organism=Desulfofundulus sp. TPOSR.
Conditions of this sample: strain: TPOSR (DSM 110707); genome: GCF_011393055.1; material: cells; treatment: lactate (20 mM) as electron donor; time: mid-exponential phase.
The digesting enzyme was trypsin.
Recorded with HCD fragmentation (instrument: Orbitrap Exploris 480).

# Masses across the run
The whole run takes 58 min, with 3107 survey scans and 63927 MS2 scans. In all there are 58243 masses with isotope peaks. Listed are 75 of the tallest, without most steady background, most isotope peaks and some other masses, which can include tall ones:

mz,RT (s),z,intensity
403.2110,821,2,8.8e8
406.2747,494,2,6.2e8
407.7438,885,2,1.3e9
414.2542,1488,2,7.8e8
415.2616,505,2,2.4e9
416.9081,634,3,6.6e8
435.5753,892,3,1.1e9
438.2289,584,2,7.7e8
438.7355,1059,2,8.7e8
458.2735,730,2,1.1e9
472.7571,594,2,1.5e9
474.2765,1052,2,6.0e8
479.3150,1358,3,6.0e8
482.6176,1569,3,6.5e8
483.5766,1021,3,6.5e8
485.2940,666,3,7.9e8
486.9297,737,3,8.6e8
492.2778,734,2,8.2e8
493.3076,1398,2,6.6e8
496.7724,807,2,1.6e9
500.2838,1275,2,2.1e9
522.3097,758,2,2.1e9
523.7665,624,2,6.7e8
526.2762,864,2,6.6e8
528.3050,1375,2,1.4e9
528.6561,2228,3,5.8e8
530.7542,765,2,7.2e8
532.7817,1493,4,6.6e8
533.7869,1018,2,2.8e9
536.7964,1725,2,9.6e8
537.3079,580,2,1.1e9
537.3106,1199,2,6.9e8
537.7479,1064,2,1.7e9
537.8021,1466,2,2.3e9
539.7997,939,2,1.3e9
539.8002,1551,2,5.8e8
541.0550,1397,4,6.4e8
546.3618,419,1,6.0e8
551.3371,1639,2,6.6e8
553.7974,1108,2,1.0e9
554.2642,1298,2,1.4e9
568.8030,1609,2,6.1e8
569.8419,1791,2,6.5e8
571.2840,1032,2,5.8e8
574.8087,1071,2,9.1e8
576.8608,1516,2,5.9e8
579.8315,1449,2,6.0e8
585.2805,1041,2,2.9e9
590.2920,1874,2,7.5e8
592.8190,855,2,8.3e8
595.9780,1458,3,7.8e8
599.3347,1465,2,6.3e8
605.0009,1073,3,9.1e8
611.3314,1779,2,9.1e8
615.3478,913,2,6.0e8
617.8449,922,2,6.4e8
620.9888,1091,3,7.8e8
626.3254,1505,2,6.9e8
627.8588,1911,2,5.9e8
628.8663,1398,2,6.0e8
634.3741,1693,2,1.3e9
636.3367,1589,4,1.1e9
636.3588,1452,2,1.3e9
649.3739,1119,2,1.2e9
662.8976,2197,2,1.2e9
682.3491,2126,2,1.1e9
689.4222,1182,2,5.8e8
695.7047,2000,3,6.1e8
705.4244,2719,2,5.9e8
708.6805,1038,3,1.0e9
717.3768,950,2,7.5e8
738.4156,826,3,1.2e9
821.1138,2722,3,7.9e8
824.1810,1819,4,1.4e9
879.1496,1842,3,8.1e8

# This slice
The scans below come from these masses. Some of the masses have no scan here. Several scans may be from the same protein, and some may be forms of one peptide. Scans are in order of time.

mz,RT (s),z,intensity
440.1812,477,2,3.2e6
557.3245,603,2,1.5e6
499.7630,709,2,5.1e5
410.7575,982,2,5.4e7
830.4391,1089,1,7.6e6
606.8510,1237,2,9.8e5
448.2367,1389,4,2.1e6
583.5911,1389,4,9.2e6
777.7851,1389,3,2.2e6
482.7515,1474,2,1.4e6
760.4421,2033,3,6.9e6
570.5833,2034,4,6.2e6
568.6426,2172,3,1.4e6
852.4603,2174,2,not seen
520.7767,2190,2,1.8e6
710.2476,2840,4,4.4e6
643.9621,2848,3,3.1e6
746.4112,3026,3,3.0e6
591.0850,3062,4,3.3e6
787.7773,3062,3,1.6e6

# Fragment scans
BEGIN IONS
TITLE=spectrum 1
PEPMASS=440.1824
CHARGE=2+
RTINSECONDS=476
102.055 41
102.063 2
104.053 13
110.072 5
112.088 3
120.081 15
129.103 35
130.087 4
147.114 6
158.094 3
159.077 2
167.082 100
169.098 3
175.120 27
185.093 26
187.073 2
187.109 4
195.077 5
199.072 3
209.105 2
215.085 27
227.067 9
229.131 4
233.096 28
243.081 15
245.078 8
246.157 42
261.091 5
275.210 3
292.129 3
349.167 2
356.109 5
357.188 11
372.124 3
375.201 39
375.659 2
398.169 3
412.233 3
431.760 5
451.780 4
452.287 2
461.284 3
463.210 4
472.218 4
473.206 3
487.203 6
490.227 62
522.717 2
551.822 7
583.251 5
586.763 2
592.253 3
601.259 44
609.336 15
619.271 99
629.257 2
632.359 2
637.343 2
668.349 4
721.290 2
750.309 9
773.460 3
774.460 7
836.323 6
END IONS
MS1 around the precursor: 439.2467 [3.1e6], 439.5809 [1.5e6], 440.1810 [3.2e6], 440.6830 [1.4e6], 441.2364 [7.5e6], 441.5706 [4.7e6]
Plausible peptides: {"EMEDEAR": 0.99}
Source protein: Carbon monoxide dehydrogenase (SAMN02745219_00985, A0A1M6DNM0, Desulfofundulus thermosubterraneus)
Matched peaks:
  102.055 a_1
  104.053 M immonium
  112.088 R-NH3 immonium
  158.094 y_1-NH3
  175.120 y_1
  227.067 ED-H2O internal
  229.131 y_2-NH3
  233.096 a_2
  243.081 b_2-H2O
  245.078 ED internal
  246.157 y_2
  261.091 b_2
  357.188 y_3-H2O
  372.124 b_3-H2O
  375.201 y_3
  375.659 y_6 2+
  472.218 y_4-H2O
  490.227 y_4
  601.259 y_5-H2O
  619.271 y_5
  750.309 y_6

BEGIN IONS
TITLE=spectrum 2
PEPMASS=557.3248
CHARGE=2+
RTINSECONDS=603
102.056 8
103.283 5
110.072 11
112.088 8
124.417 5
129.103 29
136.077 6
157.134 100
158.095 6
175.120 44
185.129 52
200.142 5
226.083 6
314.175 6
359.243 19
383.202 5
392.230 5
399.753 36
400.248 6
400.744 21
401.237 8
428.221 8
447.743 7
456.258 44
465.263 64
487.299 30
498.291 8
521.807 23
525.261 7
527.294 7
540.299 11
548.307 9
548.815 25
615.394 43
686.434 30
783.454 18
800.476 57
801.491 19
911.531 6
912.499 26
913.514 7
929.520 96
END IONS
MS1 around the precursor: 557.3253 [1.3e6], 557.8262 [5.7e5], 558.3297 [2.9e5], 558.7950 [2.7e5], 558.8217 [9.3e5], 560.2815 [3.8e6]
Plausible peptides: {"AIENAKQAIR": 0.99}
Source protein: Carbon monoxide dehydrogenase (SAMN02745219_00985, A0A1M6DNM0, Desulfofundulus thermosubterraneus)
Matched peaks:
  102.056 E immonium
  112.088 R-NH3 immonium
  157.134 a_2
  158.095 y_1-NH3
  175.120 y_1
  185.129 b_2
  200.142 AK internal
  314.175 b_3
  359.243 y_3
  392.230 y_7-NH3 2+
  400.744 y_7 2+
  428.221 b_4
  456.258 y_8-H2O 2+
  465.263 y_8 2+
  487.299 y_4
  521.807 y_9 2+
  548.815 precursor-NH3 2+
  615.394 y_5
  686.434 y_6
  783.454 y_7-NH3
  800.476 y_7
  912.499 y_8-NH3
  929.520 y_8

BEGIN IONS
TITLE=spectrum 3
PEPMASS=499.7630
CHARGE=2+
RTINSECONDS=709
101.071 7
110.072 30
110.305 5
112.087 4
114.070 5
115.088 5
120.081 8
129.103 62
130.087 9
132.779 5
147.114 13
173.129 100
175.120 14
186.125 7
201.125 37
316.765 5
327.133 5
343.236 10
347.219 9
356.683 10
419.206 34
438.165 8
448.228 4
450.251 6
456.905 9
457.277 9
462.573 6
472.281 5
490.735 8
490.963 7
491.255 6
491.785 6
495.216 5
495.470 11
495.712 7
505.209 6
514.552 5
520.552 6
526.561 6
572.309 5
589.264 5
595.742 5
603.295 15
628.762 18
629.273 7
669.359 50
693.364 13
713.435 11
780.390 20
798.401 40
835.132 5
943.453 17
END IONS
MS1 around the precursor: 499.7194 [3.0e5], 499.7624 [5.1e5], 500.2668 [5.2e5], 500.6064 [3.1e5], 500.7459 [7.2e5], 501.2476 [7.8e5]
Plausible peptides: {"TVEPDNPVK": 0.99}
Source protein: Carbon monoxide dehydrogenase (SAMN02745219_00985, A0A1M6DNM0, Desulfofundulus thermosubterraneus)
Matched peaks:
  129.103 y_1-H2O
  130.087 y_1-NH3
  147.114 y_1
  173.129 a_2
  201.125 b_2
  327.133 PDN internal
  343.236 y_3
  457.277 y_4
  491.255 precursor-NH3 2+
  572.309 y_5
  669.359 y_6
  780.390 y_7-H2O
  798.401 y_7

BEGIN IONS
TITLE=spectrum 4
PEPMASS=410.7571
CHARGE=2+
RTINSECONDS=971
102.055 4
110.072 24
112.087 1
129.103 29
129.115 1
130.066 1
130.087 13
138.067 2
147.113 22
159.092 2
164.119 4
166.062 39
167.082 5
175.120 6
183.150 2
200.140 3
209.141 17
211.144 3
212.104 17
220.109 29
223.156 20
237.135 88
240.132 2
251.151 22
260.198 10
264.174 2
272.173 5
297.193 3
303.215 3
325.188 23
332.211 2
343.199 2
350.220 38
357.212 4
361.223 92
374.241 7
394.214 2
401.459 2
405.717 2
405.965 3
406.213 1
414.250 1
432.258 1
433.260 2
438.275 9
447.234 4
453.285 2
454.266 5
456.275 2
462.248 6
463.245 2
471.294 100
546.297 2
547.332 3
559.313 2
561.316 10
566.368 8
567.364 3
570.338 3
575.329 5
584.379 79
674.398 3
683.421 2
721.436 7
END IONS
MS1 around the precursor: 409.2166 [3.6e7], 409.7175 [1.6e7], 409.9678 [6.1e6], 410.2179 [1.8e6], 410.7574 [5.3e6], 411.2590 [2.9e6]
Plausible peptides: {"VHIPNIK": 0.99}
Source protein: Carbon monoxide dehydrogenase (SAMN02745219_00985, A0A1M6DNM0, Desulfofundulus thermosubterraneus)
Matched peaks:
  110.072 H immonium
  129.103 y_1-H2O
  130.087 y_1-NH3
  147.113 y_1
  183.150 IP-CO internal
  209.141 a_2
  211.144 IP internal
  212.104 PN internal
  223.156 HI-CO internal
  237.135 b_2
  251.151 HI internal
  260.198 y_2
  325.188 IPN internal
  332.211 b_3-H2O
  350.220 b_3
  357.212 y_3-NH3
  361.223 y_6 2+
  374.241 y_3
  438.275 IPNI internal
  453.285 y_4-H2O
  454.266 y_4-NH3
  462.248 HIPN internal
  471.294 y_4
  561.316 b_5
  584.379 y_5
  674.398 b_6
  721.436 y_6

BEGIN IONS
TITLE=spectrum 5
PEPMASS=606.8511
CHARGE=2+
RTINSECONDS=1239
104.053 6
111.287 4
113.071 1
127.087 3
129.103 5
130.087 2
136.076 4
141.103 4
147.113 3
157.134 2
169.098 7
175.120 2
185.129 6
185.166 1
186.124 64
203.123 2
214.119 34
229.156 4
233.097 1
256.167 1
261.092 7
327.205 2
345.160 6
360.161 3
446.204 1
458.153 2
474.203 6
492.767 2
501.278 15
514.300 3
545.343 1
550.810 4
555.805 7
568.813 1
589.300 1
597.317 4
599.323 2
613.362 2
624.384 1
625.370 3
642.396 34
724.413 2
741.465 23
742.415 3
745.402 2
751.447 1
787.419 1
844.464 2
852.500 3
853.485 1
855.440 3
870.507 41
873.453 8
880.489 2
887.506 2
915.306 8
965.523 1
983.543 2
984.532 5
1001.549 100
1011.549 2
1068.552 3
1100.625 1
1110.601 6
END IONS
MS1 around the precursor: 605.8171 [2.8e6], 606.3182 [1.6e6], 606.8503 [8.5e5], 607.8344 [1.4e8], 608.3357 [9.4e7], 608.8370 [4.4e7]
Plausible peptides: {"VNIVLHGHNPI": 0.85, "something unlisted": 0.15}
Source protein: Carbon monoxide dehydrogenase (SAMN02745219_00985, A0A1M6DNM0, Desulfofundulus thermosubterraneus)
Matched peaks:
  186.124 a_2
  214.119 b_2
  229.156 y_2
  327.205 b_3
  492.767 b_9 2+
  787.419 y_7
  852.500 b_8-H2O
  853.485 b_8-NH3
  870.507 b_8
  984.532 b_9

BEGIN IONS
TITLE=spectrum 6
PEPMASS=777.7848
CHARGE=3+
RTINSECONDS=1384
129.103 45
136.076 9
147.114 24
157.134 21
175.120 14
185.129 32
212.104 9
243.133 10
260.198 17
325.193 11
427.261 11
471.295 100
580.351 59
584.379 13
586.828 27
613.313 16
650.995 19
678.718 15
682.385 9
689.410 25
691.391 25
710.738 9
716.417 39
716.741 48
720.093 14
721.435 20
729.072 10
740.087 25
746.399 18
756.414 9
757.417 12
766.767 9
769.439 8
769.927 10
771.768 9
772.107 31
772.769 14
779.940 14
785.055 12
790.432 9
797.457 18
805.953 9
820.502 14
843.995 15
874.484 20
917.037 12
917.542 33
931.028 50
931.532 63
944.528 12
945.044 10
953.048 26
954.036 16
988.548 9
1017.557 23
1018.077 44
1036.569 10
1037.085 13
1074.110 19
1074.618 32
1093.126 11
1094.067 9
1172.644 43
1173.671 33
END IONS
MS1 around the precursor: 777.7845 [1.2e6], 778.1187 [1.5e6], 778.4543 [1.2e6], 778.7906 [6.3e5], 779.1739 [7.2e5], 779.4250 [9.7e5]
Against scan 4, the neutral mass is about 1510.83 Da heavier. Recurring here: that scan's y_1, y_2, y_4, y_5 and y_6.
Plausible peptides: {"LAIEAFKQRDPNKVHIPNIK": 0.99}
Source protein: Carbon monoxide dehydrogenase (SAMN02745219_00985, A0A1M6DNM0, Desulfofundulus thermosubterraneus)
Matched peaks:
  129.103 y_1-H2O
  147.114 y_1
  157.134 a_2
  185.129 b_2
  212.104 PN internal
  243.133 IE internal
  260.198 y_2
  427.261 b_4
  471.295 y_4
  580.351 y_10 2+
  584.379 y_5
  586.828 b_10 2+
  678.718 y_17 3+
  689.410 PNKVHI internal
  721.435 y_6
  740.087 y_19 3+
  756.414 b_13 2+
  771.768 precursor-H2O 3+
  772.107 precursor-NH3 3+
  779.940 y_13 2+
  805.953 b_14 2+
  820.502 y_7
  843.995 y_14 2+
  874.484 b_15 2+
  917.542 y_15 2+
  931.028 b_16 2+
  931.532 b_16 2+ 13C
  944.528 y_16-NH3 2+
  953.048 y_16 2+
  1017.557 y_17 2+
  1036.569 b_18 2+
  1074.110 y_18 2+
  1074.618 y_18 2+ 13C
  1093.126 b_19 2+
  1172.644 b_10

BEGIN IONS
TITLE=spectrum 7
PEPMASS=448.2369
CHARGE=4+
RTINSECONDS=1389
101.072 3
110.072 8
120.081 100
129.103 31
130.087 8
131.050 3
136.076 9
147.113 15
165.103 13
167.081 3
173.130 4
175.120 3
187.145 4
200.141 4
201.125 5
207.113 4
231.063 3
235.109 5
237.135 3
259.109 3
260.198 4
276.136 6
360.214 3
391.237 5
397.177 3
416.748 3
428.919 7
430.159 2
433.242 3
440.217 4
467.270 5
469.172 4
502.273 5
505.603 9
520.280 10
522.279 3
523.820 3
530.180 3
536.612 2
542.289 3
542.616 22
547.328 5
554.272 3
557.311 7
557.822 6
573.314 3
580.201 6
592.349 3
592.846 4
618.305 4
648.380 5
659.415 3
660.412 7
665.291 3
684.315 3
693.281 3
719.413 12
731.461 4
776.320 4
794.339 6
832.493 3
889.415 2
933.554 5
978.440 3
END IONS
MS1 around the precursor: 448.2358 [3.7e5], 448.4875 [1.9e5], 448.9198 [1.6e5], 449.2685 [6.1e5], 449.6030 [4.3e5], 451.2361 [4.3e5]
Plausible peptides: {"FQDDTHITIAKEMIK": 0.99}
Source protein: Carbon monoxide dehydrogenase (SAMN02745219_00985, A0A1M6DNM0, Desulfofundulus thermosubterraneus)
Matched peaks:
  101.072 Q immonium
  110.072 H immonium
  120.081 F immonium
  129.103 y_1-H2O
  130.087 y_1-NH3
  147.113 y_1
  200.141 AK internal
  231.063 DD internal
  259.109 b_2-NH3
  260.198 y_2
  276.136 b_2
  360.214 y_6 2+
  391.237 y_3
  416.748 y_7 2+
  428.919 y_11 3+
  467.270 y_8 2+
  469.172 DDTH internal
  502.273 y_4-H2O
  505.603 y_13 3+
  520.280 y_4
  523.820 y_9 2+
  592.349 y_10 2+
  592.846 y_10 2+ 13C
  648.380 y_5
  719.413 y_6
  832.493 y_7
  933.554 y_8

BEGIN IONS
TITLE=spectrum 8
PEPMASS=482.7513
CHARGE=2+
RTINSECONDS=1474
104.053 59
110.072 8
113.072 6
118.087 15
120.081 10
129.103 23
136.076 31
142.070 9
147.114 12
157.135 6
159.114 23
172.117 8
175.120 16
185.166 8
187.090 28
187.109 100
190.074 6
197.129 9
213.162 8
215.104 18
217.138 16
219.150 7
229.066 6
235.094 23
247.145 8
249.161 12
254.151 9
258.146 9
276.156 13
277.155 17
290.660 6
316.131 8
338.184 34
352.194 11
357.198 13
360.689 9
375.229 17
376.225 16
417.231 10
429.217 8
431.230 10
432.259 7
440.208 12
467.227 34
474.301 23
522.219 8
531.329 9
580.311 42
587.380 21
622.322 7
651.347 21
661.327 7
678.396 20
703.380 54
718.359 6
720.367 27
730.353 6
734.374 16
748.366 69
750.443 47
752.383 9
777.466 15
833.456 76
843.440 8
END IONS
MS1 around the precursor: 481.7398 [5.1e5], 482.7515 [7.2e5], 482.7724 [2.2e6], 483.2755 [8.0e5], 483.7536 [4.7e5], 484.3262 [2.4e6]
Plausible peptides: {"MLS(-18.01)ALEYR": 0.90}
Source protein: Carbon monoxide dehydrogenase (SAMN02745219_00985, A0A1M6DNM0, Desulfofundulus thermosubterraneus)
Matched peaks:
  104.053 M immonium
  136.076 Y immonium
  175.120 y_1
  217.138 a_2
  254.151 LS(-18.01)A internal
  290.660 y_4 2+
  338.184 y_2
  360.689 y_6 2+
  417.231 y_7 2+
  467.227 y_3
  580.311 y_4
  651.347 y_5
  720.367 y_6
  833.456 y_7

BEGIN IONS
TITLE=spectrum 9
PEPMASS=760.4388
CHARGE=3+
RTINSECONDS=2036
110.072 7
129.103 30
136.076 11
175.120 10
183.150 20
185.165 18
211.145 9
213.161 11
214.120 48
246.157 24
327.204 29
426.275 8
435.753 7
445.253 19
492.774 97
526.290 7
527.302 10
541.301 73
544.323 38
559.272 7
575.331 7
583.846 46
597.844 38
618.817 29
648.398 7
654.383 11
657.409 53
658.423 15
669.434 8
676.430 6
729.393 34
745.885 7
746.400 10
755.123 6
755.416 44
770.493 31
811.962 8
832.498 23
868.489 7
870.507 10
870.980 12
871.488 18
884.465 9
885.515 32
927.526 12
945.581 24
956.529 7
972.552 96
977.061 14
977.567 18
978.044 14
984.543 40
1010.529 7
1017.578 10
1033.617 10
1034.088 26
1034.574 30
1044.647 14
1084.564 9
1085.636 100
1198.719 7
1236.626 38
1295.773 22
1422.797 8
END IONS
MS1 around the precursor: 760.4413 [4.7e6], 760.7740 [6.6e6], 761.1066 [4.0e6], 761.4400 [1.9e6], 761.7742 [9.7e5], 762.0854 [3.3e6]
Relative to scan 5, this peptide measures about 1066.61 Da heavier. Recurring here: scan 5's b_2, b_3, b_9 and b_9 2+. Moved by the same mass: that scan's y_2 to 1295.773 (y_12 here).
Plausible peptides: {"VNIVLHGHNPILSDIIVQAAR": 0.99}
Source protein: Carbon monoxide dehydrogenase (SAMN02745219_00985, A0A1M6DNM0, Desulfofundulus thermosubterraneus)
Matched peaks:
  110.072 H immonium
  175.120 y_1
  183.150 PI-CO internal
  185.165 IV-CO internal
  211.145 PI internal
  213.161 IV internal
  214.120 b_2
  246.157 y_2
  327.204 b_3
  426.275 b_4
  435.753 b_8 2+
  445.253 y_4
  492.774 b_9 2+
  526.290 PILSD internal
  541.301 b_10 2+
  544.323 y_5
  597.844 b_11 2+
  654.383 b_12 2+
  657.409 y_6
  755.416 b_14 2+
  770.493 y_7
  811.962 b_15 2+
  870.980 y_16 2+
  871.488 y_16 2+ 13C
  885.515 y_8
  927.526 y_17 2+
  972.552 y_9
  977.061 y_18 2+
  977.567 y_18 2+ 13C
  984.543 b_9
  1017.578 b_19 2+
  1085.636 y_10
  1198.719 y_11
  1295.773 y_12
Probable co-eluting peptide: KLINSLYIVPEELEQHNLK (3+, m/z 760.76): b_6 669.434, b_7 832.498, b_8 945.581, y_8 1010.529, b_9 1044.647, y_10 1236.626

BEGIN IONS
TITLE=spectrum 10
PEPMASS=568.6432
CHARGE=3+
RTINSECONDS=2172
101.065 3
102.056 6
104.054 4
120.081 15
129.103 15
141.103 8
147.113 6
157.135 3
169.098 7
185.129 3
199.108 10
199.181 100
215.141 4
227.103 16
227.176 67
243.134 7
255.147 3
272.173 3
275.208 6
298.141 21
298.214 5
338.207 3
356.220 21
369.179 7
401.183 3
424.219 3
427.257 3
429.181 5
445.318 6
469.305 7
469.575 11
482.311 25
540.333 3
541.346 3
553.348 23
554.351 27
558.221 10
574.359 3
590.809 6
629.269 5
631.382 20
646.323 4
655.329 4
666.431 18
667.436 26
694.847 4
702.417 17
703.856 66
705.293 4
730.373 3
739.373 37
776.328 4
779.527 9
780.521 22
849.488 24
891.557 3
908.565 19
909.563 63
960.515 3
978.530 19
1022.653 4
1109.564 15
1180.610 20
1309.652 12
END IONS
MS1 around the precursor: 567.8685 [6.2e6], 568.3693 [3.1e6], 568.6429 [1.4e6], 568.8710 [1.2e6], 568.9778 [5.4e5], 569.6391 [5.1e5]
Plausible peptides: {"LLAPEAMEFAGEGLKK": 0.99}
Source protein: Carbon monoxide dehydrogenase (SAMN02745219_00985, A0A1M6DNM0, Desulfofundulus thermosubterraneus)
Matched peaks:
  102.056 E immonium
  104.054 M immonium
  120.081 F immonium
  129.103 y_1-H2O
  141.103 AP-CO internal
  147.113 y_1
  157.135 LA-CO internal
  169.098 AP internal
  185.129 LA internal
  199.108 PE-CO internal
  199.181 a_2
  227.103 PE internal
  227.176 b_2
  275.208 y_2
  298.141 APE internal
  298.214 b_3
  369.179 APEA internal
  429.181 PEAM internal
  445.318 y_4
  469.575 y_13 3+
  558.221 PEAME internal
  574.359 y_5
  590.809 y_11 2+
  631.382 y_6
  646.323 y_12-H2O 2+
  655.329 y_12 2+
  694.847 y_13-H2O 2+
  702.417 y_7
  703.856 y_13 2+
  705.293 PEAMEF internal
  730.373 y_14-H2O 2+
  739.373 y_14 2+
  849.488 y_8
  960.515 y_9-H2O
  978.530 y_9
  1109.564 y_10
  1180.610 y_11
  1309.652 y_12

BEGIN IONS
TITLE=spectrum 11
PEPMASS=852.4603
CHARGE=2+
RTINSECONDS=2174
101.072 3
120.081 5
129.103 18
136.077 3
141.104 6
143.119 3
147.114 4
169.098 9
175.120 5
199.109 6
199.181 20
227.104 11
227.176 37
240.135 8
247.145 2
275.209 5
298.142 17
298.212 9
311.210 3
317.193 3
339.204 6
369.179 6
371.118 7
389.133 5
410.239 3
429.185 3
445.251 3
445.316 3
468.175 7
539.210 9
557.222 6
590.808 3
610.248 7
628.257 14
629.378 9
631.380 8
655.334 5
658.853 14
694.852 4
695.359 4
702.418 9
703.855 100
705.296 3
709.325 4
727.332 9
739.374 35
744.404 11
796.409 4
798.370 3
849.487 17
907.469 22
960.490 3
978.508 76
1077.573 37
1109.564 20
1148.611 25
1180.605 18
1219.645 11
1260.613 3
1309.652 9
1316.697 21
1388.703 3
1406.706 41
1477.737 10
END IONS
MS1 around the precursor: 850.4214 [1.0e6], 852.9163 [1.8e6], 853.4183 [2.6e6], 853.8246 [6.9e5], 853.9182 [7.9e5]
Same neutral mass as scan 10, in a different charge state and at about the same time. Shared peaks include that scan's y_8, y_10, y_11, y_11 2+, y_12, y_12 2+, y_13 2+ and y_14 2+.
Plausible peptides: {"LLAPEAMEFAGEGLKK": 0.99}
Source protein: Carbon monoxide dehydrogenase (SAMN02745219_00985, A0A1M6DNM0, Desulfofundulus thermosubterraneus)
Matched peaks:
  120.081 F immonium
  129.103 y_1-H2O
  141.104 AP-CO internal
  147.114 y_1
  169.098 AP internal
  199.109 PE-CO internal
  199.181 a_2
  227.104 PE internal
  227.176 b_2
  275.209 y_2
  298.142 APE internal
  298.212 b_3
  369.179 APEA internal
  429.185 PEAM internal
  445.316 y_4
  590.808 y_11 2+
  631.380 y_6
  655.334 y_12 2+
  694.852 y_13-H2O 2+
  695.359 y_13-H2O 2+ 13C
  702.418 y_7
  703.855 y_13 2+
  705.296 PEAMEF internal
  739.374 y_14 2+
  849.487 y_8
  1109.564 y_10
  1180.605 y_11
  1309.652 y_12
  1388.703 y_13-H2O
  1406.706 y_13
  1477.737 y_14

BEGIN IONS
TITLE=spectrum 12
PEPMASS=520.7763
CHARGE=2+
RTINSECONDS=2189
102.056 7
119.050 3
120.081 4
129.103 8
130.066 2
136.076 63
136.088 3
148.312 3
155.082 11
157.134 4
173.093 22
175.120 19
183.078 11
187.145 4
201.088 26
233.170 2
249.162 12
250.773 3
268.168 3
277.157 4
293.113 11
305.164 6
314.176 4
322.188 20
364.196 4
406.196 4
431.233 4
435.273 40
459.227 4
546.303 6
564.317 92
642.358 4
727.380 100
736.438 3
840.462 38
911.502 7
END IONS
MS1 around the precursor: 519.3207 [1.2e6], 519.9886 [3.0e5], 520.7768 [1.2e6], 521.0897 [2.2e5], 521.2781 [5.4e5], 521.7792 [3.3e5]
Plausible peptides: {"EALYELFR": 0.99}
Source protein: Carbon monoxide dehydrogenase (SAMN02745219_00985, A0A1M6DNM0, Desulfofundulus thermosubterraneus)
Matched peaks:
  102.056 a_1
  120.081 F immonium
  136.076 Y immonium
  173.093 a_2
  175.120 y_1
  183.078 b_2-H2O
  201.088 b_2
  249.162 LY-CO internal
  277.157 LY internal
  293.113 YE internal
  305.164 y_2-NH3
  314.176 b_3
  322.188 y_2
  364.196 y_5 2+
  406.196 LYE internal
  435.273 y_3
  459.227 b_4-H2O
  546.303 y_4-H2O
  564.317 y_4
  727.380 y_5
  840.462 y_6
  911.502 y_7

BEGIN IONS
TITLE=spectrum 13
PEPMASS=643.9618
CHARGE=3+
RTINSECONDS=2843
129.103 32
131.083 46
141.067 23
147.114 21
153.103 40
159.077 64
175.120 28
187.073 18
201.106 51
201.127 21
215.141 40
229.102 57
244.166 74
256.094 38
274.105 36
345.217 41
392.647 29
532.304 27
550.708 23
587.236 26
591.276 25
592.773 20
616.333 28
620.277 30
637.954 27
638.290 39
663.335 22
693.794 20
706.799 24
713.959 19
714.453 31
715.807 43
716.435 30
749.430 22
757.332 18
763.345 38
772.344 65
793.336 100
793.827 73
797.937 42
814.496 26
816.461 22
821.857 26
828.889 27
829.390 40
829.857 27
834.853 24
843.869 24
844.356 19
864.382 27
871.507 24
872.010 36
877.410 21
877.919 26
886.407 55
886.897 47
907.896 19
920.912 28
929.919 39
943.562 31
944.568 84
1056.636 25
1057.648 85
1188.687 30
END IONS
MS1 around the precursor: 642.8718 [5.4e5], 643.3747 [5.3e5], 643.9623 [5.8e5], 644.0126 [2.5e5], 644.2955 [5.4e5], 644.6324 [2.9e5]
Plausible peptides: {"ASDLLMDMANTLGVDTPK + a calcium ion in place of two protons (+37.947 Da) (site open)": 0.90}
Source protein: Carbon monoxide dehydrogenase (SAMN02745219_00985, A0A1M6DNM0, Desulfofundulus thermosubterraneus)
Matched peaks:
  129.103 y_1-H2O
  131.083 a_2
  141.067 b_2-H2O
  147.114 y_1
  159.077 b_2
  244.166 y_2
  256.094 b_3-H2O
  274.105 b_3
  345.217 y_3
  616.333 y_6
  637.954 precursor-H2O 3+
  638.290 precursor-NH3 3+
  706.799 y_13-H2O 2+
  715.807 y_13 2+
  763.345 y_14-H2O 2+
  772.344 y_14 2+
  828.889 y_15 2+
  829.390 y_15 2+ 13C
  886.407 y_16 2+
  920.912 y_17-H2O 2+
  929.919 y_17 2+

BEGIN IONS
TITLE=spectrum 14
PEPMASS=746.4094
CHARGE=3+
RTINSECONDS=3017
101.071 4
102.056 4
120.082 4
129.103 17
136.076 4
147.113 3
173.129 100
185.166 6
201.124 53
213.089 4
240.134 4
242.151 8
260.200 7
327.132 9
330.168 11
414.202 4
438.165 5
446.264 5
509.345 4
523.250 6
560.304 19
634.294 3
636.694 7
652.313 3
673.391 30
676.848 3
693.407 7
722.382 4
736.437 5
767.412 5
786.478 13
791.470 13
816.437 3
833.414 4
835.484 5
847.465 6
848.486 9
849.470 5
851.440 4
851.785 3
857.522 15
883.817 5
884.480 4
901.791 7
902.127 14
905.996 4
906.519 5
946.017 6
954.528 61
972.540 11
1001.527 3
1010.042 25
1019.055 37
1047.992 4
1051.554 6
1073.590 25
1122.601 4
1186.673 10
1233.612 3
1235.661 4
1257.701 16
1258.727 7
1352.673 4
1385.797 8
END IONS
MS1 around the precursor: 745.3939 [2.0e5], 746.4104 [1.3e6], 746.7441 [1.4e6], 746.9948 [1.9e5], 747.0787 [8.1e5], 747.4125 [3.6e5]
Plausible peptides: {"TVEPDNPVKALTDAILNGELK": 0.99}
Source protein: Carbon monoxide dehydrogenase (SAMN02745219_00985, A0A1M6DNM0, Desulfofundulus thermosubterraneus)
Matched peaks:
  102.056 E immonium
  129.103 y_1-H2O
  147.113 y_1
  173.129 a_2
  201.124 b_2
  213.089 PD internal
  260.200 y_2
  327.132 PDN internal
  330.168 b_3
  414.202 LNGE internal
  446.264 y_4
  509.345 PVKAL internal
  523.250 PDNPV internal
  560.304 y_5
  673.391 y_6
  693.407 y_13 2+
  786.478 y_7
  791.470 y_15 2+
  848.486 y_16 2+
  857.522 y_8
  905.996 y_17 2+
  946.017 y_18-NH3 2+
  954.528 y_18 2+
  972.540 y_9
  1010.042 y_19-H2O 2+
  1019.055 y_19 2+
  1051.554 b_10
  1073.590 y_10
  1186.673 y_11
  1257.701 y_12
  1385.797 y_13

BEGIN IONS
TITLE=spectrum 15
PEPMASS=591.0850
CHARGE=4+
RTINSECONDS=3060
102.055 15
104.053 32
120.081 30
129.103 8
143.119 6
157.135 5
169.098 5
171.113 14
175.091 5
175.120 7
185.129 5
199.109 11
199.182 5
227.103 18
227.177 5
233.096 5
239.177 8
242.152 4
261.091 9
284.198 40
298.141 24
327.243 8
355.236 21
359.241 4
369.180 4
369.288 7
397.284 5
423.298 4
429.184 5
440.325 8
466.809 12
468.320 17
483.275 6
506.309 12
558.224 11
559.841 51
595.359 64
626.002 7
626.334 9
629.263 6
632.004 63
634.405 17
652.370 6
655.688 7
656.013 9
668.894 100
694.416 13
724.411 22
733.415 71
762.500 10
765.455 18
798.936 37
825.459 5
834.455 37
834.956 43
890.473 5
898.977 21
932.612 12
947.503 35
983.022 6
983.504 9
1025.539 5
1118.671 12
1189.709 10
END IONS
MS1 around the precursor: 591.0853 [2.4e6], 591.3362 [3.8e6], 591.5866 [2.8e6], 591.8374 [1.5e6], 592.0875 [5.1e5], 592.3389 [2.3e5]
Plausible peptides: {"LGLLAPEAMEFAGEGLKKFLAR": 0.99}
Source protein: Carbon monoxide dehydrogenase (SAMN02745219_00985, A0A1M6DNM0, Desulfofundulus thermosubterraneus)
Matched peaks:
  102.055 E immonium
  104.053 M immonium
  120.081 F immonium
  143.119 a_2
  157.135 LA-CO internal
  169.098 AP internal
  171.113 b_2
  175.120 y_1
  185.129 LA internal
  199.109 PE-CO internal
  199.182 LL-CO internal
  227.103 PE internal
  227.177 LL internal
  233.096 ME-CO internal
  261.091 ME internal
  284.198 b_3
  298.141 APE internal
  355.236 GLLA internal
  359.241 y_3
  369.180 APEA internal
  369.288 a_4
  397.284 b_4
  429.184 PEAM internal
  440.325 a_5
  466.809 y_8 2+
  468.320 b_5
  506.309 y_4
  558.224 PEAME internal
  559.841 y_10 2+
  595.359 y_11 2+
  632.004 y_17 3+
  634.405 y_5
  655.688 y_18 3+
  668.894 y_12 2+
  694.416 b_7
  724.411 y_13-H2O 2+
  733.415 y_13 2+
  762.500 y_6
  765.455 b_8
  798.936 y_14 2+
  834.455 y_15 2+
  834.956 y_15 2+ 13C
  898.977 y_16 2+
  932.612 y_8
  947.503 y_17 2+
  983.022 y_18 2+
  1025.539 b_10
  1118.671 y_10
  1189.709 y_11

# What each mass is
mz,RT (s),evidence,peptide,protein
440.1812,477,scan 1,EMEDEAR,Carbon monoxide dehydrogenase (A0A1M6DNM0)
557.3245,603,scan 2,AIENAKQAIR,Carbon monoxide dehydrogenase (A0A1M6DNM0)
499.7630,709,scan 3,TVEPDNPVK,Carbon monoxide dehydrogenase (A0A1M6DNM0)
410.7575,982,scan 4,VHIPNIK,Carbon monoxide dehydrogenase (A0A1M6DNM0)
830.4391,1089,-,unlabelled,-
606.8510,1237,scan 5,VNIVLHGHNPI,Carbon monoxide dehydrogenase (A0A1M6DNM0)
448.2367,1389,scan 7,FQDDTHITIAKEMIK,Carbon monoxide dehydrogenase (A0A1M6DNM0)
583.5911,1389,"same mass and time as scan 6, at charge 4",LAIEAFKQRDPNKVHIPNIK,Carbon monoxide dehydrogenase (A0A1M6DNM0)
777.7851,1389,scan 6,LAIEAFKQRDPNKVHIPNIK,Carbon monoxide dehydrogenase (A0A1M6DNM0)
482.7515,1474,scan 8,MLS(-18.01)ALEYR,Carbon monoxide dehydrogenase (A0A1M6DNM0)
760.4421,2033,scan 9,VNIVLHGHNPILSDIIVQAAR,Carbon monoxide dehydrogenase (A0A1M6DNM0)
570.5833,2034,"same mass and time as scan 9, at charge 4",VNIVLHGHNPILSDIIVQAAR,Carbon monoxide dehydrogenase (A0A1M6DNM0)
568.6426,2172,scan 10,LLAPEAMEFAGEGLKK,Carbon monoxide dehydrogenase (A0A1M6DNM0)
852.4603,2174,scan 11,LLAPEAMEFAGEGLKK,Carbon monoxide dehydrogenase (A0A1M6DNM0)
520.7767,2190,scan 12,EALYELFR,Carbon monoxide dehydrogenase (A0A1M6DNM0)
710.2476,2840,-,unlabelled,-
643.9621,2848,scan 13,"ASDLLMDMANTLGVDTPK, carrying a calcium ion in place of two protons (+37.947 Da) at an undetermined site",Carbon monoxide dehydrogenase (A0A1M6DNM0)
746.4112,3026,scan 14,TVEPDNPVKALTDAILNGELK,Carbon monoxide dehydrogenase (A0A1M6DNM0)
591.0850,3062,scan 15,LGLLAPEAMEFAGEGLKKFLAR,Carbon monoxide dehydrogenase (A0A1M6DNM0)
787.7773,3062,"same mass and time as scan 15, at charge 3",LGLLAPEAMEFAGEGLKKFLAR,Carbon monoxide dehydrogenase (A0A1M6DNM0)

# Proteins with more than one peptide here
- Scans 1, 2, 3, 4, 5, 6, 7, 8, 9, 10, 11, 12, 13, 14 and 15: 14 peptides of Carbon monoxide dehydrogenase (SAMN02745219_00985, A0A1M6DNM0, Desulfofundulus thermosubterraneus). These scans cover residues 276-303, 393-422, 432-460, 474-488, 506-527, 553-570 and 642-649 of its 671 residues.